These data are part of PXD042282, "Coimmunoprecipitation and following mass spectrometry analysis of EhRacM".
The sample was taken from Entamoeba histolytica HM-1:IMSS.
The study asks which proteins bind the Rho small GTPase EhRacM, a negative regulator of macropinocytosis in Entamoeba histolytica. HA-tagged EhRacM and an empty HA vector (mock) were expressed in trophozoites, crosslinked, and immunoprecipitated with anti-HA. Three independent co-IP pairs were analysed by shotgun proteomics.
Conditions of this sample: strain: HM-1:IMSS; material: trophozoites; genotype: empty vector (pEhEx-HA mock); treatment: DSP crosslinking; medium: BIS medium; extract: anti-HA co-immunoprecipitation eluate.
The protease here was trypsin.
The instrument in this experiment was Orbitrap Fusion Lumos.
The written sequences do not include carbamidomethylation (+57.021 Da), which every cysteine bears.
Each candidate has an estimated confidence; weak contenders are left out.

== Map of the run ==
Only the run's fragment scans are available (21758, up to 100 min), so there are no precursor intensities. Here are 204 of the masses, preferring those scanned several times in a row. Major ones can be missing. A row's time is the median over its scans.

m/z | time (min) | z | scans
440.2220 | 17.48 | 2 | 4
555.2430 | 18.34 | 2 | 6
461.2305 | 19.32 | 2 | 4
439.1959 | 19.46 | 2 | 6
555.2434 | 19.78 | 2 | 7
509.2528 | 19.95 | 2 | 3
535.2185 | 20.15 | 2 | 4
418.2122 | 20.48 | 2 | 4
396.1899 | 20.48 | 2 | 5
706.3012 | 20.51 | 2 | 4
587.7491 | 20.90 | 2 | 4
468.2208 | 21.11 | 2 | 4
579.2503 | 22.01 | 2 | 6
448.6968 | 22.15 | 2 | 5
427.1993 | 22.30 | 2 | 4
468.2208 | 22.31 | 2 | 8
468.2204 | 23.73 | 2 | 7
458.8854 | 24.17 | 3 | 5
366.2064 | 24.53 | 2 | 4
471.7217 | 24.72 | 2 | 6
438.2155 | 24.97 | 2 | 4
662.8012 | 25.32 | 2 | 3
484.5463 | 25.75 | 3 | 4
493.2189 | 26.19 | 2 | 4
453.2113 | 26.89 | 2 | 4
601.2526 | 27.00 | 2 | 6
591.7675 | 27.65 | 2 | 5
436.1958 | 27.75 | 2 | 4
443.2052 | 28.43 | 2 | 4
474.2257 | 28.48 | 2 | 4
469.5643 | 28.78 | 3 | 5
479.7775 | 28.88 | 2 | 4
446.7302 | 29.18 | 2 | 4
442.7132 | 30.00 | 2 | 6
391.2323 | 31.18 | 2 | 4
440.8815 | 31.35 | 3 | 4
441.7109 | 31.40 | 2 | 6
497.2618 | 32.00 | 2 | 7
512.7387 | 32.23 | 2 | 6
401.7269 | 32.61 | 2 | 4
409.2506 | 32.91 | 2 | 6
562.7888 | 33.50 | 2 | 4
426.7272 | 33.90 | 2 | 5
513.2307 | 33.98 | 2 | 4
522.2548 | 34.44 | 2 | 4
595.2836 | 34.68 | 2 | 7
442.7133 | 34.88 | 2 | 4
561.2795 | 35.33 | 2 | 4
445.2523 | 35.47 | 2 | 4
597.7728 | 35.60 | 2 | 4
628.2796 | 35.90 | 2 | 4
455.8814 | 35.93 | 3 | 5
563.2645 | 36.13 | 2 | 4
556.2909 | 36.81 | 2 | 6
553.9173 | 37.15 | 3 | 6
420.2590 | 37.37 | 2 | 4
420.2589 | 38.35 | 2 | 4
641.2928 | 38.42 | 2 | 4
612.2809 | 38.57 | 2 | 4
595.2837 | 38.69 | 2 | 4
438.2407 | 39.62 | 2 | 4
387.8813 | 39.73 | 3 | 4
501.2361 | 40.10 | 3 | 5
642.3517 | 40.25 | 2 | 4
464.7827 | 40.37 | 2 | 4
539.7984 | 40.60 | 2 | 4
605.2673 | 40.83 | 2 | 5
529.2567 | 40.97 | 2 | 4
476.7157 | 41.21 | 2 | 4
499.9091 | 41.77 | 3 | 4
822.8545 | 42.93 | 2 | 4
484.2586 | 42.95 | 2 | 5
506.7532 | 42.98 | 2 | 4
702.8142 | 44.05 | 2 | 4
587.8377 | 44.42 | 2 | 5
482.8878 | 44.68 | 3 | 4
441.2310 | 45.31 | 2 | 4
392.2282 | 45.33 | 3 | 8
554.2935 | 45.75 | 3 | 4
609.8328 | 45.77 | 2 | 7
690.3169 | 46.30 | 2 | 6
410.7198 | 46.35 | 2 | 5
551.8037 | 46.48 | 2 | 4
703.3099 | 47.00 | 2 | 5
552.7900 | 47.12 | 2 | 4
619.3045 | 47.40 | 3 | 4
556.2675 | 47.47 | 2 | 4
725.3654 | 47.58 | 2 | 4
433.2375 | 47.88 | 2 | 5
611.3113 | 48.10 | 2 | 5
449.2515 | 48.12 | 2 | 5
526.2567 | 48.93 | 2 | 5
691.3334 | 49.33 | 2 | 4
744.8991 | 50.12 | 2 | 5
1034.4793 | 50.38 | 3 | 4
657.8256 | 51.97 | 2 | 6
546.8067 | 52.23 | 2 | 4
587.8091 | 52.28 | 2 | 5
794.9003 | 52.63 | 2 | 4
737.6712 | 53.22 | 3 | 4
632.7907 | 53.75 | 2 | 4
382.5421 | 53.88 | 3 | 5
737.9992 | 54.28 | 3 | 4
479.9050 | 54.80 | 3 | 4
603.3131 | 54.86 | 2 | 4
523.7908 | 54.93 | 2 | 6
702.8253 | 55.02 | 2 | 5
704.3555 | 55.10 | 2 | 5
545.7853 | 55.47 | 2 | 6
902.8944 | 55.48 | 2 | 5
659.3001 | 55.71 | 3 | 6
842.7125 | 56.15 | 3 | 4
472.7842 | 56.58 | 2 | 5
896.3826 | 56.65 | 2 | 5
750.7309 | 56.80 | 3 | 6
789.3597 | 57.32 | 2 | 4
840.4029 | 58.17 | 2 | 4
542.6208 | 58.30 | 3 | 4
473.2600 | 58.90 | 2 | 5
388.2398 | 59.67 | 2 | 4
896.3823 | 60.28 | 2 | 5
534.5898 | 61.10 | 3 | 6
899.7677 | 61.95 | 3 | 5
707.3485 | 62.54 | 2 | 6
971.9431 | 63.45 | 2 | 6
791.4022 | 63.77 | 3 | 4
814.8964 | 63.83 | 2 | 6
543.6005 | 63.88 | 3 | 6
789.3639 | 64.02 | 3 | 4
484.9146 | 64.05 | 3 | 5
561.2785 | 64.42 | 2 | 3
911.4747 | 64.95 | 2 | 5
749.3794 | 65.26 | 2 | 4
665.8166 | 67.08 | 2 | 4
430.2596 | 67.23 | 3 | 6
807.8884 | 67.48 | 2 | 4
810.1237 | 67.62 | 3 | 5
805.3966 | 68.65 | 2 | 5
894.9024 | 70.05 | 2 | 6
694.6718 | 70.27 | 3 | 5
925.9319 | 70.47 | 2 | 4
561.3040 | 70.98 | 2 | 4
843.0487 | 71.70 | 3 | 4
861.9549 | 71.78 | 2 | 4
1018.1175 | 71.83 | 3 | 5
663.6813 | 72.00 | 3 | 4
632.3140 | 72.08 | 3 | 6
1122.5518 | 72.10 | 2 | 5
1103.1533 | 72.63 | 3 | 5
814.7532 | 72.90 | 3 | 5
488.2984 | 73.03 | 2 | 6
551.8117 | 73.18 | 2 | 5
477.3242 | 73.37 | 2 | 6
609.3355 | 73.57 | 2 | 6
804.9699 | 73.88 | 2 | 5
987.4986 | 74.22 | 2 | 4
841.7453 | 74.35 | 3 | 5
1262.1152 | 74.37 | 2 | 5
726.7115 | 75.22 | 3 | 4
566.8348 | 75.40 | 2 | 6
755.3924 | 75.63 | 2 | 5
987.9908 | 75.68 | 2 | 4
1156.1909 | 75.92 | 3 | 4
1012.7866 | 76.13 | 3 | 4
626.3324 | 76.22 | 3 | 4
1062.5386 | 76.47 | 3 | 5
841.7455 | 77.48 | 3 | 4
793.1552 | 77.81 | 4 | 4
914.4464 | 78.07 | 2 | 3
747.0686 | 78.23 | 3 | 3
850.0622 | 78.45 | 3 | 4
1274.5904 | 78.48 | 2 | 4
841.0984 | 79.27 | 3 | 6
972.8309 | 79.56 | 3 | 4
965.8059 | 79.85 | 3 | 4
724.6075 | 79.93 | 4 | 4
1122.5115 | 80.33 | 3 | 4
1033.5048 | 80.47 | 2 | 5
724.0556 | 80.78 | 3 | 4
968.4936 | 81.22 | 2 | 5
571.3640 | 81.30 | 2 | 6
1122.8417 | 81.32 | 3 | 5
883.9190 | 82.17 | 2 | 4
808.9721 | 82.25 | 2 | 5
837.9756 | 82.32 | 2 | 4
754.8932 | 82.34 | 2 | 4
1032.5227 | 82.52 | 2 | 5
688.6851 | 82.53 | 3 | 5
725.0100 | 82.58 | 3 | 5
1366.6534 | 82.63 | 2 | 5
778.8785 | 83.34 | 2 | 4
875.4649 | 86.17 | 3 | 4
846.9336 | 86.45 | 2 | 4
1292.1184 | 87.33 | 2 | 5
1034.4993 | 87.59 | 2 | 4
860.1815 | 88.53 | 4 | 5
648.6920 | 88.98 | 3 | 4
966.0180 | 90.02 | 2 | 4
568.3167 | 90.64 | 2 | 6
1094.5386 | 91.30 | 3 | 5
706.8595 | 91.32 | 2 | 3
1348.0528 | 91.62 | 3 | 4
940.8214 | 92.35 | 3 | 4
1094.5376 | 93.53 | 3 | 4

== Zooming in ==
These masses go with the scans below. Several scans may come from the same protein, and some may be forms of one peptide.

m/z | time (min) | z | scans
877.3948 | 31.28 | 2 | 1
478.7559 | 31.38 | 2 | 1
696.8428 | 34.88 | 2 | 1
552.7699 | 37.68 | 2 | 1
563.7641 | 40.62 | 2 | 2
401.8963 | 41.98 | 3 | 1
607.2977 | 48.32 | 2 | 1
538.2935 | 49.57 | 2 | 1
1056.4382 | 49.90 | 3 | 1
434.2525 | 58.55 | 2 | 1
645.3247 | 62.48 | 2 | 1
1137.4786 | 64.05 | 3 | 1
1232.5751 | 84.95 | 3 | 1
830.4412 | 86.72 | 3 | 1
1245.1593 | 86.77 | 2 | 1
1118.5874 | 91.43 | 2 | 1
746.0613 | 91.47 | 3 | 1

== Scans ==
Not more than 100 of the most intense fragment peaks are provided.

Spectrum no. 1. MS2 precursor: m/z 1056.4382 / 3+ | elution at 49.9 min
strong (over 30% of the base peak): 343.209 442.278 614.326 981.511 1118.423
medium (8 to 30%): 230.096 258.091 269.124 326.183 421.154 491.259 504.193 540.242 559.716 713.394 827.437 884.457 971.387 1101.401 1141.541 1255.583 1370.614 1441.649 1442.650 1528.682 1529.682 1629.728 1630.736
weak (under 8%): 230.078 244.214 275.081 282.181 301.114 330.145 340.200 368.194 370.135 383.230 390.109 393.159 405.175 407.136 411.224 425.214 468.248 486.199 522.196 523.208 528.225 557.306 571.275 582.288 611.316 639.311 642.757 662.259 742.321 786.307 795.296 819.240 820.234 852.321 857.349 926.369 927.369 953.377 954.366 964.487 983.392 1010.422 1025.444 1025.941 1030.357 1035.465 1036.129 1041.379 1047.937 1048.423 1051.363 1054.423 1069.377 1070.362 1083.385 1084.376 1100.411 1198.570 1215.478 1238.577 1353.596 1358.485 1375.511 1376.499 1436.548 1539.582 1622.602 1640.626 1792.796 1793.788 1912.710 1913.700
Putative peptide: APIEGNCDNM[Oxidation]PCYTSADGGCPGNVGDVPAR, 0.99
Source protein: Uncharacterized protein (EHI_178470, C4LUR3)
Identified fragments: 981.511 y10, 343.209 y3, 442.278 y4, 614.326 y6, 1118.423 b10, 1255.583 y13, 491.259 y10^2, 1370.614 y14, 258.091 internal PC, 713.394 y7, 1529.682 y16+i, 1101.401 b10-17, 1528.682 y16, 1442.650 y15+i, 269.124 internal PGN, 1141.541 y11, 971.387 b9, 1630.736 y17+i, 884.457 y9, 230.096 internal PC-28, 1629.728 y17, 827.437 y8, 421.154 internal PCY, 540.242 internal PGNVGD, 1441.649 y15, 326.183 y3-17, 1198.570 y12, 411.224 b4, 368.194 internal PGNV, 857.349 b8, 282.181 b3, 1025.941 y20^2+i, 1100.411 b10-18, 557.306 y5, 1054.423 b10-64, 571.275 y11^2, 1793.788 y18+i, 742.321 b7, 964.487 y10-17, 1375.511 b12, 390.109 internal NCD, 1913.700 b17+i, 954.366 b9-17, 582.288 b6, 1353.596 y14-17, 1025.444 y20^2, 468.248 b5, 383.230 a4, 301.114 internal EGN, 1622.602 b14-17, 275.081 internal NC, 1358.485 b12-17, 425.214 internal PGNVG, 1215.478 b11, 1912.710 b17, 1792.796 y18, 953.377 b9-18, 230.078 internal DN

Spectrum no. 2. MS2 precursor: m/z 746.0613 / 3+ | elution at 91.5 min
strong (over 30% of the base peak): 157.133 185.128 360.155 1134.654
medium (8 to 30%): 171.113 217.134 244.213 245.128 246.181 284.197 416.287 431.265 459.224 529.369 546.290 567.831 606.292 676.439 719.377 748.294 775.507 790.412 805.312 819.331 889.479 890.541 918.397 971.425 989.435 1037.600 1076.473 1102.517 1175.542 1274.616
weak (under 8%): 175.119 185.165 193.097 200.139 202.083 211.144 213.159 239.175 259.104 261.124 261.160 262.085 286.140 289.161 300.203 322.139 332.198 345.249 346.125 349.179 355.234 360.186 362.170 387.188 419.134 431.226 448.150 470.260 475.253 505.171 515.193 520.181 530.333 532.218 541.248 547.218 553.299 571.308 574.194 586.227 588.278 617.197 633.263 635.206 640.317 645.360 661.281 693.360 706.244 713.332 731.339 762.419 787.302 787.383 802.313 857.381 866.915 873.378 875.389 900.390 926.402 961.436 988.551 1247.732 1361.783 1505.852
Putative peptide: AIVADTCGSNLPFDVFLAVVK, 0.99
Source protein: Uncharacterized protein (EHI_178470, C4LUR3)
Identified fragments: 1134.654 y10, 157.133 a2, 185.128 b2, 360.155 internal PFD, 217.134 internal PF-28, 890.541 y8, 567.831 y10^2, 284.197 b3, 676.439 y6, 1037.600 y9, 1102.517 b11, 459.224 internal PFDV, 775.507 y7, 989.435 b10, 416.287 y4, 246.181 y2, 245.128 internal PF, 719.377 internal PFDVFL, 431.265 internal VFLA, 971.425 b10-18, 529.369 y5, 606.292 internal PFDVF, 286.140 internal VAD, 470.260 b5, 571.308 b6, 419.134 internal CGSN, 345.249 y3, 355.234 b4, 857.381 b9-18, 262.085 internal TC, 211.144 internal LP, 731.339 b7, 362.170 internal FDV, 261.160 internal FL, 553.299 b6-18, 387.188 internal VADT, 332.198 internal FLA, 1247.732 y11, 875.389 b9, 713.332 b7-18, 475.253 internal DVFL, 259.104 internal GSN, 1361.783 y12, 202.083 internal SN, 213.159 internal IV, 961.436 a10, 185.165 internal IV-28, 448.150 internal ADTC
Likely co-fragmented peptide: GILGYTEDLVVSSDFVHDNR, 3+, precursor 746.03. Ions: 171.113 b2, 175.119 y1, 289.161 y2, 541.248 y4, 640.317 y5, 787.383 y6, 1076.473 y9, 1175.542 y10, 1274.616 y11

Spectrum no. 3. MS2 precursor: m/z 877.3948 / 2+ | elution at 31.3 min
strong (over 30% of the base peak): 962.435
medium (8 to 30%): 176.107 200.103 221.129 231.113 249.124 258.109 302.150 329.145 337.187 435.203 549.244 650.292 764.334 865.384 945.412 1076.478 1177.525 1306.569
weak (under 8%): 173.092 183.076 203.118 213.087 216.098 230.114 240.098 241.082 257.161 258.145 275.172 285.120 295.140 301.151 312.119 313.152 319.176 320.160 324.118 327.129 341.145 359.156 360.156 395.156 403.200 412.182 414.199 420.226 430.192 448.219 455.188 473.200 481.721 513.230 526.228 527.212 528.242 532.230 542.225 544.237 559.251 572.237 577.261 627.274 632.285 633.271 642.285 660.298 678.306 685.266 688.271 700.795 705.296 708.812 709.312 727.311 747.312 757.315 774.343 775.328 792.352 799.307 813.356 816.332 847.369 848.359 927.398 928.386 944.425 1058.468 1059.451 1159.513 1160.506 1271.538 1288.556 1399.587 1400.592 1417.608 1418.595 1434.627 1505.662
Putative peptide: FTAQETNPTNTNCQK, 0.99
Source protein: Uncharacterized protein (EHI_178470, C4LUR3)
Identified fragments: 962.435 y8, 1177.525 y10, 1076.478 y9, 231.113 b2-18, 249.124 b2, 1306.569 y11, 221.129 a2, 945.412 y8-17, 302.150 b3-18, 764.334 y6, 200.103 internal AQ, 650.292 y5, 435.203 y3, 549.244 y4, 258.109 internal QE, 865.384 y7, 329.145 internal AQE, 944.425 y8-18, 1059.451 y9-17, 430.192 internal TAQE, 1288.556 y11-18, 301.151 internal TAQ, 448.219 b4, 577.261 b5, 481.721 y8^2, 341.145 internal QET-18, 660.298 b6-18, 1505.662 y13, 747.312 y6-17, 1417.608 y12-17, 792.352 b7, 708.812 y12-18^2, 709.312 y12-18^2+i, 258.145 y2-17, 688.271 internal PTNTNC, 275.172 y2, 774.343 b7-18, 678.306 b6, 1160.506 y10-17, 1434.627 y12, 173.092 internal TA, 559.251 b5-18, 359.156 internal QET, 414.199 internal TNPT, 216.098 internal TN, 240.098 internal QE-18, 1159.513 y10-18, 313.152 internal TNP, 528.242 internal PTNTN, 633.271 y5-17, 473.200 internal QETN, 775.328 b7-17, 848.359 y7-17, 1058.468 y9-18, 257.161 y2-18, 230.114 internal QE-28, 847.369 y7-18, 320.160 b3, 632.285 y5-18, 295.140 internal TNP-18, 420.226 a4

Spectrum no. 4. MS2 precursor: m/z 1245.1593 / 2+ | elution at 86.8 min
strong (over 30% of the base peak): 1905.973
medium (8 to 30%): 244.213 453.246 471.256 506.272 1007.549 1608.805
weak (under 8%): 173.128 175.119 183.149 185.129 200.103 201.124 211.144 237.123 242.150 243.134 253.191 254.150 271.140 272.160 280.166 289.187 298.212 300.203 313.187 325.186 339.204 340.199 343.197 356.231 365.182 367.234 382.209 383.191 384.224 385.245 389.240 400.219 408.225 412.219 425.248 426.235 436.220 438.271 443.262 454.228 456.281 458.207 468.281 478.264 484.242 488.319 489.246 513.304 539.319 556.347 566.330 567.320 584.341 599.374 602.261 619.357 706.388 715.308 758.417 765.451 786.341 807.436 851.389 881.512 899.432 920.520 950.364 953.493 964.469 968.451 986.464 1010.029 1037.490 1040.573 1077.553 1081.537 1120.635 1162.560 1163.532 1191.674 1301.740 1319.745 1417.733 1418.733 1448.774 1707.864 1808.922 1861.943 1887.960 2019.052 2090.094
Putative peptide: SLAQAIPTVCEQALSITSLPFSR, 0.99
Source protein: Uncharacterized protein (EHI_178470, C4LUR3)
Identified fragments: 1905.973 y17, 471.256 b5, 506.272 y4, 1608.805 y14, 453.246 b5-18, 1007.549 y9, 200.103 internal AQ, 807.436 y7, 271.140 internal AQA, 2019.052 y18, 584.341 b6, 201.124 b2, 400.219 b4, 1120.635 y10, 313.187 internal LAQ, 382.209 b4-18, 454.228 b5-17, 254.150 b3-18, 1191.674 y11, 185.129 internal LA, 173.128 a2, 953.493 y17^2, 272.160 b3, 706.388 y6, 566.330 b6-18, 443.262 a5, 1808.922 y16, 1887.960 y17-18, 619.357 y5, 2090.094 y19, 175.119 y1, 556.347 a6, 384.224 internal LAQA, 1707.864 y15, 383.191 b4-17, 920.520 y8, 1448.774 y13, 715.308 internal PTVCEQ, 385.245 internal ALSI, 489.246 y4-17, 458.207 internal PTVC, 183.149 internal IP-28, 211.144 internal IP, 1010.029 y18^2, 881.512 b9

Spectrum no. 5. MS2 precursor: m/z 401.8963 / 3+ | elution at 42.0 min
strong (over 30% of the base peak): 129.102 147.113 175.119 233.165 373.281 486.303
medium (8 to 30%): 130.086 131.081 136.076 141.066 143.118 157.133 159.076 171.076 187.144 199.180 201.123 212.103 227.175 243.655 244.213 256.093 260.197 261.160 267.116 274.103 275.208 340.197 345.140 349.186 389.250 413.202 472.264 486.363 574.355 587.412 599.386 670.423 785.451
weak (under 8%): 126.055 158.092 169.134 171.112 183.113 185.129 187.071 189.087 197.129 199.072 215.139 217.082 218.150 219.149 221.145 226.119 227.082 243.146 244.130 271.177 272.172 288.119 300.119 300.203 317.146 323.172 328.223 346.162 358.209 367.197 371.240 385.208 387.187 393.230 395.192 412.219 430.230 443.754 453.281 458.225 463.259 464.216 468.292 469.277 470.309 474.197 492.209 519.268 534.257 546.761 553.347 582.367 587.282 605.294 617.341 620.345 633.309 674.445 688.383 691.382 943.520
Putative peptide: FIGTDALPNKK, 0.99
Source protein: Uncharacterized protein (EHI_178470, C4LUR3)
Identified fragments: 486.303 y4, 233.165 a2, 147.113 y1, 129.102 y1-18, 785.451 y7, 130.086 y1-17, 340.197 internal PNK, 345.140 internal GTDA, 599.386 y5, 670.423 y6, 274.103 internal GTD, 256.093 internal GTD-18, 275.208 y2, 243.655 y4^2, 472.264 y9^2, 261.160 b2, 389.250 y3, 469.277 y4-17, 243.146 b2-18, 463.259 y9-18^2, 943.520 y9, 371.240 y3-18, 443.754 y8^2, 288.119 internal TDA, 468.292 y4-18, 393.230 y7^2, 534.257 b5, 605.294 b6, 587.282 b6-18, 387.187 internal IGTD, 453.281 internal LPNK

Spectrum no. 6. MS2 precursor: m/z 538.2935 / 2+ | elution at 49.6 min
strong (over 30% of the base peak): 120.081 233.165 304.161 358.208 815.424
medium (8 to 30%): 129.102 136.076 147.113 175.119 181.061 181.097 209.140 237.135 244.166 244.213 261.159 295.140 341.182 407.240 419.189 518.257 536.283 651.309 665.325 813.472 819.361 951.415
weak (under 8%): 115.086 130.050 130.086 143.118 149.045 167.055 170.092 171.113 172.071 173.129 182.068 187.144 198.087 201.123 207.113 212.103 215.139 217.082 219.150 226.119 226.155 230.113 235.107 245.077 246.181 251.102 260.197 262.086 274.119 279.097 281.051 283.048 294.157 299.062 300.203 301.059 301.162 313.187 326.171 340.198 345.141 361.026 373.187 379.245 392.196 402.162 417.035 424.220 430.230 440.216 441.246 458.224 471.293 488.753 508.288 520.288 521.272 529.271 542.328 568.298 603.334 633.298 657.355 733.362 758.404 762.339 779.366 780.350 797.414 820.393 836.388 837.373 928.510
Compared with scan 5, this peptide measures about 128.09 Da lighter. Recurring here: that scan's b2 and y1. Moved by the same mass: scan 5's y4 to 358.208 (y3 here), y5 to 471.293 (y4 here), y6 to 542.328 (y5 here), y7 to 657.355 (y6 here).
Putative peptide: FIGTDALPNK, 0.99
Source protein: Uncharacterized protein (EHI_178470, C4LUR3)
Identified fragments: 120.081 imm. F, 358.208 y3, 233.165 a2, 815.424 b8, 129.102 y1-18, 147.113 y1, 341.182 y3-17, 261.159 b2, 130.086 y1-17, 345.141 internal GTDA, 340.198 y3-18, 657.355 y6, 797.414 b8-18, 542.328 y5, 471.293 y4, 928.510 y9, 758.404 y7
Likely co-fragmented peptide: HVGLEDEGNFVDER, 3+, precursor 539.25. Ions: 175.119 y1, 237.135 b2, 294.157 b3, 304.161 y2, 407.240 b4, 419.189 y3, 518.257 y4, 536.283 b5, 651.309 b6, 665.325 y5, 779.366 y6, 780.350 b7, 836.388 y7, 837.373 b8, 951.415 b9

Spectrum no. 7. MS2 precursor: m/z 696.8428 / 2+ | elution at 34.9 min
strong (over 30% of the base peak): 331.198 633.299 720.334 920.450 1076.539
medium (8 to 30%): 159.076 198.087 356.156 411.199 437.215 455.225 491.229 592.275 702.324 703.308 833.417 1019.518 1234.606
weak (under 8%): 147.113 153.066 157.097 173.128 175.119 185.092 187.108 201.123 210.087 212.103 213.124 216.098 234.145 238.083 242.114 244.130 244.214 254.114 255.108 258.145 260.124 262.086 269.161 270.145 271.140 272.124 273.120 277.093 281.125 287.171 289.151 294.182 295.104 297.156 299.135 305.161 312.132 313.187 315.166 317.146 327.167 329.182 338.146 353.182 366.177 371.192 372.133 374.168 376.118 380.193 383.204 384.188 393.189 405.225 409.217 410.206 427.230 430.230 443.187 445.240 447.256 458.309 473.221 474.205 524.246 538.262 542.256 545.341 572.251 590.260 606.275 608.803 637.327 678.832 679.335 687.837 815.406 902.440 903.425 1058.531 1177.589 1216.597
Putative peptide: GTGTGVSIQTCPSK, 0.99
Source protein: Uncharacterized protein (EHI_178470, C4LUR3)
Identified fragments: 920.450 y8, 331.198 y3, 1076.539 y10, 720.334 y6, 833.417 y7, 592.275 y5, 198.087 b3-18, 455.225 b6-18, 159.076 b2, 491.229 y4, 703.308 y6-17, 1019.518 y9, 356.156 b5-18, 1234.606 y12, 702.324 y6-18, 147.113 y1, 299.135 b4-18, 234.145 y2, 216.098 b3, 317.146 b4, 329.182 internal SIQ, 313.187 y3-18, 542.256 b7-18, 1177.589 y11, 374.168 b5, 315.166 internal GTGV, 173.128 internal SI-28, 903.425 y8-17, 157.097 internal GV, 201.123 internal SI, 430.230 internal SIQT, 473.221 y4-18, 258.145 internal TGV, 687.837 parent-18^2, 289.151 a4, 1058.531 y10-18, 474.205 y4-17, 608.803 y12-18^2, 242.114 internal TGT-18, 185.092 internal PS, 244.130 internal GVS, 262.086 internal TC, 815.406 y7-18, 260.124 internal TGT, 187.108 internal VS, 1216.597 y12-18

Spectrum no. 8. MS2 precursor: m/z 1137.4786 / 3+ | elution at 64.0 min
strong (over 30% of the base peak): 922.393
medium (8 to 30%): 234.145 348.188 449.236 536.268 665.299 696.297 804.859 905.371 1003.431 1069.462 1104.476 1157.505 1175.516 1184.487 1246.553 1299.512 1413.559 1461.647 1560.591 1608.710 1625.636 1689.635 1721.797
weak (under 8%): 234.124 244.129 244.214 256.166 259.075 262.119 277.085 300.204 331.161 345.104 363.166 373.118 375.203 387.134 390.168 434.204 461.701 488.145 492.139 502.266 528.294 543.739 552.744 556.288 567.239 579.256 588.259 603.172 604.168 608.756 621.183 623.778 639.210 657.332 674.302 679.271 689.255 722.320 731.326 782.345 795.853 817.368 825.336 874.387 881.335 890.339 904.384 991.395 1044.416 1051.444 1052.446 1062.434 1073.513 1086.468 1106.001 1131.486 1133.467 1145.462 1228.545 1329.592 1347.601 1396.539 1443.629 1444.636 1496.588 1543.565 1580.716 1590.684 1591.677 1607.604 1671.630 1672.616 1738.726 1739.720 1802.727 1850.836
Putative peptide: IAAYHTCGETAATNFIEM[Oxidation]NDDFPECSTNSK, 0.99
Source protein: Uncharacterized protein (EHI_178470, C4LUR3)
Identified fragments: 922.393 y8, 1069.462 y9, 1246.553 b12, 696.297 y6, 804.859 b15^2, 536.268 y5, 1175.516 b11, 1608.710 b15, 1689.635 y14, 1721.797 b16, 1184.487 y10, 1413.559 y12, 1461.647 b14, 1003.431 b9, 1299.512 y11, 1560.591 y13, 449.236 y4, 234.145 y2, 348.188 y3, 1104.476 b10, 905.371 y8-17, 665.299 b13-18^2, 1157.505 b11-18, 1625.636 y14-64, 1850.836 b17, 387.134 internal PEC, 722.320 b14-18^2, 1672.616 y14-17, 588.259 b11^2, 825.336 y7, 657.332 b6, 1347.601 b13, 904.384 y8-18, 556.288 b5, 1329.592 b13-18, 461.701 y8^2, 543.739 b10-18^2, 623.778 b12^2, 262.119 internal NF, 795.853 b15-18^2, 674.302 b13^2, 363.166 internal TNF, 1086.468 b10-18, 731.326 b14^2, 492.139 internal M[Oxidation]NDD, 1802.727 y15, 1496.588 y13-64, 1671.630 y14-18, 817.368 b7, 528.294 a5, 1444.636 b14-18+i, 259.075 internal EM[Oxidation]-18, 579.256 b11-18^2, 345.104 internal NDD, 552.744 b10^2, 1443.629 b14-18, 1591.677 b15-17, 1396.539 y12-17, 1131.486 parent-18^3, 874.387 b8, 256.166 b3, 1580.716 a15, 1739.720 y15-64+i, 375.203 internal NFI, 277.085 internal EM[Oxidation], 234.124 internal NF-28, 689.255 internal PECSTN, 244.129 internal TAA, 331.161 y3-17, 1145.462 y20-17^2, 434.204 internal ATNF, 390.168 internal IEM[Oxidation], 1543.565 y13-17, 1738.726 y15-64, 679.271 y6-17, 1228.545 b12-18, 1051.444 y9-18

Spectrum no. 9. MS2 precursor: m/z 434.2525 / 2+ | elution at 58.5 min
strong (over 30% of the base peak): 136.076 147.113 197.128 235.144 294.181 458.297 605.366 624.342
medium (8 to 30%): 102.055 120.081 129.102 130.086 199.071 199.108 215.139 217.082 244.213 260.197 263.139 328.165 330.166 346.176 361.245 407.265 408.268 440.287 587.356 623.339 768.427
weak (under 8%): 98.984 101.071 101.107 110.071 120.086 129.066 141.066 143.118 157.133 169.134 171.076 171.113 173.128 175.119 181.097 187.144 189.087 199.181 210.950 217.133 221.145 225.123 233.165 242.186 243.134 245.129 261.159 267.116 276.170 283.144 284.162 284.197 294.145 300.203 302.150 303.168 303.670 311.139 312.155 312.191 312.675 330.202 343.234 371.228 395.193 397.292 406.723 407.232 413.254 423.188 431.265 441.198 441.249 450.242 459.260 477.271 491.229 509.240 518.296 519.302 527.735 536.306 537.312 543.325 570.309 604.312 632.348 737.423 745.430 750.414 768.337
Putative peptide: VYFPTIK, 0.99
Source protein: Uncharacterized protein (EHI_178470, C4LUR3)
Identified fragments: 136.076 imm. Y, 235.144 a2, 458.297 y4, 197.128 internal TI-18, 605.366 y5, 147.113 y1, 294.181 y5-18^2, 120.081 imm. F, 768.427 y6, 215.139 internal TI, 129.102 y1-18, 263.139 b2, 260.197 y2, 130.086 y1-17, 346.176 internal FPT, 199.108 internal PT, 361.245 y3, 440.287 y4-18, 328.165 internal FPT-18, 587.356 y5-18, 181.097 internal PT-18, 283.144 internal YF-28, 245.129 b2-18, 343.234 y3-18, 312.191 internal PTI, 311.139 internal YF, 459.260 internal FPTI, 187.144 internal TI-28, 171.113 internal PT-28, 509.240 internal YFPT, 242.186 y2-18, 101.107 imm. K, 750.414 y6-18
Likely co-fragmented peptide: ELSELFK, 2+, precursor 433.24. Ions: 243.134 b2, 330.166 b3, 407.265 y3, 536.306 y4, 623.339 y5

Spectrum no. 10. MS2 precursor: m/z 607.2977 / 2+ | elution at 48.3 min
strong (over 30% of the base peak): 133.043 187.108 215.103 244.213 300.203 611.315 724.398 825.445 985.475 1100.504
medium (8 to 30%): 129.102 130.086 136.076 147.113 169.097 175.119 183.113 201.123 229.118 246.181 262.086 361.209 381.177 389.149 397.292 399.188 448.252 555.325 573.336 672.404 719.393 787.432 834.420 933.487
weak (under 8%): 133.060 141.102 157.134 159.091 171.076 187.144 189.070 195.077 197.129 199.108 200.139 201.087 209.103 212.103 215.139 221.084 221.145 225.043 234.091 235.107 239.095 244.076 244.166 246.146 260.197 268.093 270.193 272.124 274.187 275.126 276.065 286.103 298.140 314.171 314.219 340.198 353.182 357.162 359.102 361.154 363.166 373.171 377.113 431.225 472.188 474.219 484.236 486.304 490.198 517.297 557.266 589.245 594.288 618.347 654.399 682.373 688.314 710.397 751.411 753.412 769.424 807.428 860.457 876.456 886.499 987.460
Putative peptide: LDCTIYSSVR, 0.99
Source protein: Uncharacterized protein (EHI_178470, C4LUR3)
Identified fragments: 611.315 y5, 724.398 y6, 825.445 y7, 985.475 y8, 1100.504 y9, 133.043 imm. C(cam), 448.252 y4, 229.118 b2, 201.123 a2, 175.119 y1, 136.076 imm. Y, 389.149 b3, 472.188 b4-18, 359.102 internal DCT-18, 490.198 b4, 377.113 internal DCT, 807.428 y7-18, 431.225 y4-17, 274.187 y2, 484.236 y8-18^2, 594.288 y5-17, 361.154 a3

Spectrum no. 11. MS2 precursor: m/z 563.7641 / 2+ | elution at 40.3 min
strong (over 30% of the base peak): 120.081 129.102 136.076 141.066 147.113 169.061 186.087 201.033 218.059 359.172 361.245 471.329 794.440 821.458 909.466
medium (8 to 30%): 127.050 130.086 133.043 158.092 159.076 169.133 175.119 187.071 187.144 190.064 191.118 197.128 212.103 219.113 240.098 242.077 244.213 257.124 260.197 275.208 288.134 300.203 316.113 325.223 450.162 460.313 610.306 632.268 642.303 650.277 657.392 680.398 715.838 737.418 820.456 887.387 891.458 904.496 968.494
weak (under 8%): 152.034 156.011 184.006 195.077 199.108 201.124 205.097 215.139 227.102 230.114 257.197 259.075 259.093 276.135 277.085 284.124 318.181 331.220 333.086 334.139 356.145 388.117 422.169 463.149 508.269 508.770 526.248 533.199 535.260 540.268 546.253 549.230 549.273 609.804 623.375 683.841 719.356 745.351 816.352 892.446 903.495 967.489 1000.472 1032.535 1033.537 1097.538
Putative peptide: GCN[Deamidated]GGGYVTIK, 0.99
Source protein: Uncharacterized protein (EHI_178470, C4LUR3)
Identified fragments: 909.466 y9, 129.102 y1-18, 147.113 y1, 136.076 imm. Y, 218.059 b2, 361.245 y3, 794.440 y8, 190.064 a2, 130.086 y1-17, 737.418 y7, 133.043 imm. C(cam), 460.313 y4, 260.197 y2, 680.398 y6, 891.458 y9-18, 892.446 y9-17, 526.248 y10-18^2, 333.086 b3, 623.375 y5

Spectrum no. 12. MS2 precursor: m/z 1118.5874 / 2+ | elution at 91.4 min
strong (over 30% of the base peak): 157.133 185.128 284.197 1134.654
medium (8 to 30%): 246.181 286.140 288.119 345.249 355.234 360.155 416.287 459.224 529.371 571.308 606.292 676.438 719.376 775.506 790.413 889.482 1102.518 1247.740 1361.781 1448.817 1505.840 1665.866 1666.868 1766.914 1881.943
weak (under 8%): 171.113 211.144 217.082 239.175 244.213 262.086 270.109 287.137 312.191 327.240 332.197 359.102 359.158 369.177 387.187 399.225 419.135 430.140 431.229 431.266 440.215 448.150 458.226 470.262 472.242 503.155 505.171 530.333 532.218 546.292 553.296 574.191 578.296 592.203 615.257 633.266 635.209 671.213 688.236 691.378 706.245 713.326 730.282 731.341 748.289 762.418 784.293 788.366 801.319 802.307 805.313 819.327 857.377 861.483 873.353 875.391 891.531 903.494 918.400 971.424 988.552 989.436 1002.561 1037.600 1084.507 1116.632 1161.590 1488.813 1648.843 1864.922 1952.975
Same neutral mass as scan 2, at another charge and at about the same time. Recurring here: scan 2's y4, y5, y6, y7, y9, y10, y11 and y12.
Putative peptide: AIVADTCGSNLPFDVFLAVVK, 0.99
Source protein: Uncharacterized protein (EHI_178470, C4LUR3)
Identified fragments: 1134.654 y10, 185.128 b2, 284.197 b3, 157.133 a2, 1505.840 y14, 676.438 y6, 416.287 y4, 1102.518 b11, 1666.868 y15+i, 1247.740 y11, 246.181 y2, 1665.866 y15, 529.371 y5, 775.506 y7, 286.140 internal VAD, 1361.781 y12, 360.155 internal PFD, 719.376 internal PFDVFL, 459.224 internal PFDV, 1881.943 y17, 345.249 y3, 1766.914 y16, 606.292 internal PFDVF, 288.119 internal ADT, 1448.817 y13, 355.234 b4, 571.308 b6, 470.262 b5, 171.113 internal VA, 387.187 internal VADT, 1952.975 y18, 431.266 internal VFLA, 553.296 b6-18, 217.082 internal DT, 971.424 b10-18, 1084.507 b11-18, 989.436 b10, 332.197 internal FLA, 731.341 b7, 1037.600 y9, 262.086 internal TC, 1488.813 y14-17, 419.135 internal CGSN, 1864.922 y17-17, 713.326 b7-18, 327.240 y3-18, 270.109 internal ADT-18, 875.391 b9, 857.377 b9-18, 399.225 internal IVAD, 448.150 internal ADTC, 788.366 b8, 211.144 internal LP, 1648.843 y15-17

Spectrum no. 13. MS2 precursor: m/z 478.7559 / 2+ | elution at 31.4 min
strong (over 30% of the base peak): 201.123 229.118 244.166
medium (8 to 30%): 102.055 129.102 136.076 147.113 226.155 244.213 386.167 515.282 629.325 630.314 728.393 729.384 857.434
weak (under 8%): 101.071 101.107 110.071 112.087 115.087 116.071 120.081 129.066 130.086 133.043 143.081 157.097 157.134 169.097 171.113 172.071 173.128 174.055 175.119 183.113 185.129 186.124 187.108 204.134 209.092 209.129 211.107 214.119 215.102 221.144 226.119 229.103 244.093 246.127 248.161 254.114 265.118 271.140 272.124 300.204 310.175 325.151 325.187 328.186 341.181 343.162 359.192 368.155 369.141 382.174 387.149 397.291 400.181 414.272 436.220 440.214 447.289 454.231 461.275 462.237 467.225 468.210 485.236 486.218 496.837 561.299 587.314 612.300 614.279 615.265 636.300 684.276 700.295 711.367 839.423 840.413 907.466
Putative peptide: VEVNGVDPK, 0.99
Source protein: Uncharacterized protein (EHI_178470, C4LUR3)
Identified fragments: 244.166 y2, 201.123 a2, 229.118 b2, 728.393 y7, 129.102 y1-18, 629.325 y6, 147.113 y1, 226.155 y2-18, 102.055 imm. E, 515.282 y5, 857.434 y8, 386.167 internal NGVD, 359.192 y3, 130.086 y1-17, 214.119 internal VN, 271.140 internal VNG, 612.300 y6-17, 328.186 b3, 711.367 y7-17, 272.124 internal GVD, 840.413 y8-17, 341.181 y3-18, 101.107 imm. K, 839.423 y8-18, 211.107 b2-18, 172.071 internal NG, 187.108 internal VD-28, 343.162 internal EVN, 215.102 internal VD, 157.097 internal GV, 325.151 internal EVN-18, 400.181 internal EVNG, 310.175 b3-18, 186.124 internal VN-28

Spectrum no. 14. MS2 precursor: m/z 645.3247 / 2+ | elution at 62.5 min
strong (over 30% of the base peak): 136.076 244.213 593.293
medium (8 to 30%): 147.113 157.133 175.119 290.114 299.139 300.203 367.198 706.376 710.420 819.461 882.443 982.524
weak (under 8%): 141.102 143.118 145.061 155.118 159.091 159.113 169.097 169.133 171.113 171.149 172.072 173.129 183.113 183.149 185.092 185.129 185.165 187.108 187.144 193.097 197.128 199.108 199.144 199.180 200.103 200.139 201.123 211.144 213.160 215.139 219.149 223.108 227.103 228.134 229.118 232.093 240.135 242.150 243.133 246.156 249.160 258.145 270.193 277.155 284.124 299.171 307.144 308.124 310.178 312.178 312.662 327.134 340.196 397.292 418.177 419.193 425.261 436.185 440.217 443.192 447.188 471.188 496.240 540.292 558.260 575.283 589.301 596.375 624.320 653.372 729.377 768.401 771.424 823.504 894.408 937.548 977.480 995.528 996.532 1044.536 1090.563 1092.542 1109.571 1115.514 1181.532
Putative peptide: GSYYLIPEGYK, 0.99
Source protein: Uncharacterized protein (EHI_178470, C4LUR3)
Identified fragments: 136.076 imm. Y, 593.293 y5, 706.376 y6, 147.113 y1, 819.461 y7, 290.114 b3-18, 982.524 y8, 367.198 y3, 308.124 b3, 447.188 internal PEGY, 284.124 internal PEG, 471.188 b4, 145.061 b2, 496.240 y4, 575.283 y5-18, 440.217 internal YYL, 310.178 y2, 443.192 a4

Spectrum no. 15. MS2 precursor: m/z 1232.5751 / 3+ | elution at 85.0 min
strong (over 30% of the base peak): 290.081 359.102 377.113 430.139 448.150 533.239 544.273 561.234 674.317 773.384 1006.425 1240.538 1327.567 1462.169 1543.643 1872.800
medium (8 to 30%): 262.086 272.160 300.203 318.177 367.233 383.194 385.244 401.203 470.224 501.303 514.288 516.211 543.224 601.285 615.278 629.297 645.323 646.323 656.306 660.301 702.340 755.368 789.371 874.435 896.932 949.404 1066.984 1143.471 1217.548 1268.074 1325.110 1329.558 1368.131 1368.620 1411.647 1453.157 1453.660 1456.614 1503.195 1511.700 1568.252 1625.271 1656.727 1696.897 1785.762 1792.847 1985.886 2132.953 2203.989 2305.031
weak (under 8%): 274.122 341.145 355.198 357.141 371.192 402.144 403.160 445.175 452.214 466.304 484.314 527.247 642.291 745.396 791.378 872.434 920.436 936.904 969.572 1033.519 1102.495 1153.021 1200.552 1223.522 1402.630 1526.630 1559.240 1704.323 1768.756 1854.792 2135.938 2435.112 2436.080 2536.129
Putative peptide: CESALLVTSSLTETAFLSELSESPHGCSGTPENGK, 0.99
Source protein: Uncharacterized protein (EHI_178470, C4LUR3)
Identified fragments: 544.273 y5, 290.081 b2, 561.234 b5, 430.139 b4-18, 1240.538 y12, 377.113 b3, 448.150 b4, 1872.800 y18, 1543.643 y15, 1006.425 y10, 1327.567 y13, 674.317 b6, 1462.169 y28^2, 359.102 b3-18, 533.239 a5, 773.384 b7, 1985.886 y19, 1511.700 y29^2, 646.323 a6, 1656.727 y16, 272.160 internal SAL, 262.086 a2, 2132.953 y20, 318.177 y3, 1368.620 y26^2+i, 543.224 b5-18, 1453.660 y28-17^2, 1411.647 y27^2, 1785.762 y17, 789.371 y8, 755.368 b7-18, 1268.074 y24^2, 1503.195 y29-17^2, 2203.989 y21, 656.306 b6-18, 385.244 internal SALL, 401.203 internal ESAL, 1568.252 y30^2, 702.340 y7, 1456.614 y14, 645.323 y6, 2305.031 y22, 1368.131 y26^2, 1217.548 y23^2, 1066.984 y20^2, 874.435 b8, 1453.157 y28-18^2, 949.404 y9, 1854.792 y18-18, 1102.495 y21^2, 527.247 y5-17, 1153.021 y22^2, 1768.756 y17-17, 745.396 a7, 936.904 y18^2, 1559.240 y30-18^2, 1526.630 y15-17, 1402.630 y27-18^2, 341.145 internal PEN

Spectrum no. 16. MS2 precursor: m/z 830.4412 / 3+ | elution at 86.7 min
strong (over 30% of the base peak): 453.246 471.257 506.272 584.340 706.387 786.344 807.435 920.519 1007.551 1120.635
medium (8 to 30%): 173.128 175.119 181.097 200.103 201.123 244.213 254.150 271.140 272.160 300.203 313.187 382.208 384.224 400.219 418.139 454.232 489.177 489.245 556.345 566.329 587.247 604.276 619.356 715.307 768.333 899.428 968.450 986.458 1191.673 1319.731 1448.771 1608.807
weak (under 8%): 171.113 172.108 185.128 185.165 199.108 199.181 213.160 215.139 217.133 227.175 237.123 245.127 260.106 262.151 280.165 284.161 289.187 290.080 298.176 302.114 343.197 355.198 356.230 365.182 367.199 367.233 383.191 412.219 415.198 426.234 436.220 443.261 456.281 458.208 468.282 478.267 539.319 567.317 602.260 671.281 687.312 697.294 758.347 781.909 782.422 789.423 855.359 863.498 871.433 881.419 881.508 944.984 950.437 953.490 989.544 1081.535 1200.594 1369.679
The same neutral mass as scan 4, in a different charge state and at about the same time. Shared peaks include that scan's y7, y8, y9, y10, y11, y13, y14 and y17^2.
Putative peptide: SLAQAIPTVCEQALSITSLPFSR, 0.99
Source protein: Uncharacterized protein (EHI_178470, C4LUR3)
Identified fragments: 807.435 y7, 1007.551 y9, 506.272 y4, 471.257 b5, 706.387 y6, 1120.635 y10, 920.519 y8, 584.340 b6, 453.246 b5-18, 201.123 b2, 173.128 a2, 1191.673 y11, 715.307 internal PTVCEQ, 619.356 y5, 200.103 internal AQ, 271.140 internal AQA, 566.329 b6-18, 400.219 b4, 272.160 b3, 489.245 y4-17, 1319.731 y12, 418.139 internal CEQ, 1608.807 y14, 587.247 internal PTVCE, 556.345 a6, 254.150 b3-18, 313.187 internal LAQ, 175.119 y1, 1448.771 y13, 454.232 b5-17, 382.208 b4-18, 489.177 internal CEQA, 181.097 internal PT-18, 384.224 internal LAQA, 199.108 internal PT, 458.208 internal PTVC, 953.490 y17^2, 280.165 internal PTV-18, 383.191 b4-17, 290.080 internal CE, 298.176 internal PTV, 443.261 a5, 185.128 internal LA, 944.984 y17-17^2, 567.317 b6-17, 171.113 internal PT-28, 881.508 b9, 245.127 y2-17, 989.544 y9-18, 262.151 y2, 863.498 b9-18, 789.423 y7-18, 215.139 internal IT, 1369.679 b13, 172.108 internal AQ-28, 260.106 internal VC

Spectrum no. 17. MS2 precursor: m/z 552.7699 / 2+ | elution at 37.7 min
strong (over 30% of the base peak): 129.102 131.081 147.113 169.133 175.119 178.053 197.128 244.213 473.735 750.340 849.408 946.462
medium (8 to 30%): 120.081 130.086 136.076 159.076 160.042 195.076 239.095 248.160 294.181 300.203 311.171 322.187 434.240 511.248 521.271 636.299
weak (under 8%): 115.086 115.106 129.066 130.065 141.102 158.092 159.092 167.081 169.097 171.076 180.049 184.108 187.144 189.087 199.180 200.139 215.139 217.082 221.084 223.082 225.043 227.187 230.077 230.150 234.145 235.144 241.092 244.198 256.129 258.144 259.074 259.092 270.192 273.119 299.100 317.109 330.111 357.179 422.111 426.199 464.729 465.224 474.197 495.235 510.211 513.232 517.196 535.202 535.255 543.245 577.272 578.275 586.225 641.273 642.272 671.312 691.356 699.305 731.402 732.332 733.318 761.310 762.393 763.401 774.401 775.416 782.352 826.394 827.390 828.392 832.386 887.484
Putative peptide: SAPVNDSWTK, 0.99
Source protein: Uncharacterized protein (EHI_178470, C4LUR3)
Identified fragments: 750.340 y6, 473.735 y8^2, 169.133 internal PV-28, 131.081 a2, 849.408 y7, 129.102 y1-18, 147.113 y1, 946.462 y8, 197.128 internal PV, 159.076 b2, 521.271 y4, 130.086 y1-17, 248.160 y2, 636.299 y5, 311.171 internal PVN, 434.240 y3, 426.199 internal PVND, 465.224 y8-17^2, 159.092 imm. W, 230.077 internal ND, 733.318 y6-17, 699.305 internal PVNDSW, 513.232 internal PVNDS, 256.129 b3, 732.332 y6-18, 299.100 internal NDS-18, 230.150 y2-18, 832.386 y7-17, 464.729 y8-18^2, 169.097 internal AP, 317.109 internal NDS, 141.102 internal AP-28

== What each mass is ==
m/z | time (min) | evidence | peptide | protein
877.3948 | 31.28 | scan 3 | FTAQETNPTNTNCQK | Uncharacterized protein (C4LUR3)
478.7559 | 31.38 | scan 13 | VEVNGVDPK | Uncharacterized protein (C4LUR3)
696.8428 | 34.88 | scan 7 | GTGTGVSIQTCPSK | Uncharacterized protein (C4LUR3)
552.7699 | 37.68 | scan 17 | SAPVNDSWTK | Uncharacterized protein (C4LUR3)
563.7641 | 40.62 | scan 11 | GCN[Deamidated]GGGYVTIK | Uncharacterized protein (C4LUR3)
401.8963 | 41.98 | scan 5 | FIGTDALPNKK | Uncharacterized protein (C4LUR3)
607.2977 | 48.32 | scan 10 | LDCTIYSSVR | Uncharacterized protein (C4LUR3)
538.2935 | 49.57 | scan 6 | FIGTDALPNK | Uncharacterized protein (C4LUR3)
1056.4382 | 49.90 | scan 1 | APIEGNCDNM[Oxidation]PCYTSADGGCPGNVGDVPAR | Uncharacterized protein (C4LUR3)
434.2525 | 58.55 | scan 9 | VYFPTIK | Uncharacterized protein (C4LUR3)
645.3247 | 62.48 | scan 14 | GSYYLIPEGYK | Uncharacterized protein (C4LUR3)
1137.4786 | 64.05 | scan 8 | IAAYHTCGETAATNFIEM[Oxidation]NDDFPECSTNSK | Uncharacterized protein (C4LUR3)
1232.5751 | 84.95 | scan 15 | CESALLVTSSLTETAFLSELSESPHGCSGTPENGK | Uncharacterized protein (C4LUR3)
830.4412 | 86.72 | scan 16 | SLAQAIPTVCEQALSITSLPFSR | Uncharacterized protein (C4LUR3)
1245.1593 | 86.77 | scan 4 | SLAQAIPTVCEQALSITSLPFSR | Uncharacterized protein (C4LUR3)
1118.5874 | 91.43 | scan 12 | AIVADTCGSNLPFDVFLAVVK | Uncharacterized protein (C4LUR3)
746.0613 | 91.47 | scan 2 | AIVADTCGSNLPFDVFLAVVK | Uncharacterized protein (C4LUR3)

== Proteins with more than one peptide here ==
- Scans 1, 2, 3, 4, 5, 6, 7, 8, 9, 10, 11, 12, 13, 14, 15, 16 and 17: 15 peptides of Uncharacterized protein (EHI_178470, C4LUR3). These scans cover residues 89-118, 145-159, 182-191, 203-260, 284-316, 337-350, 419-453, 459-469, 623-633, 709-719 and 779-787 of its 895 residues.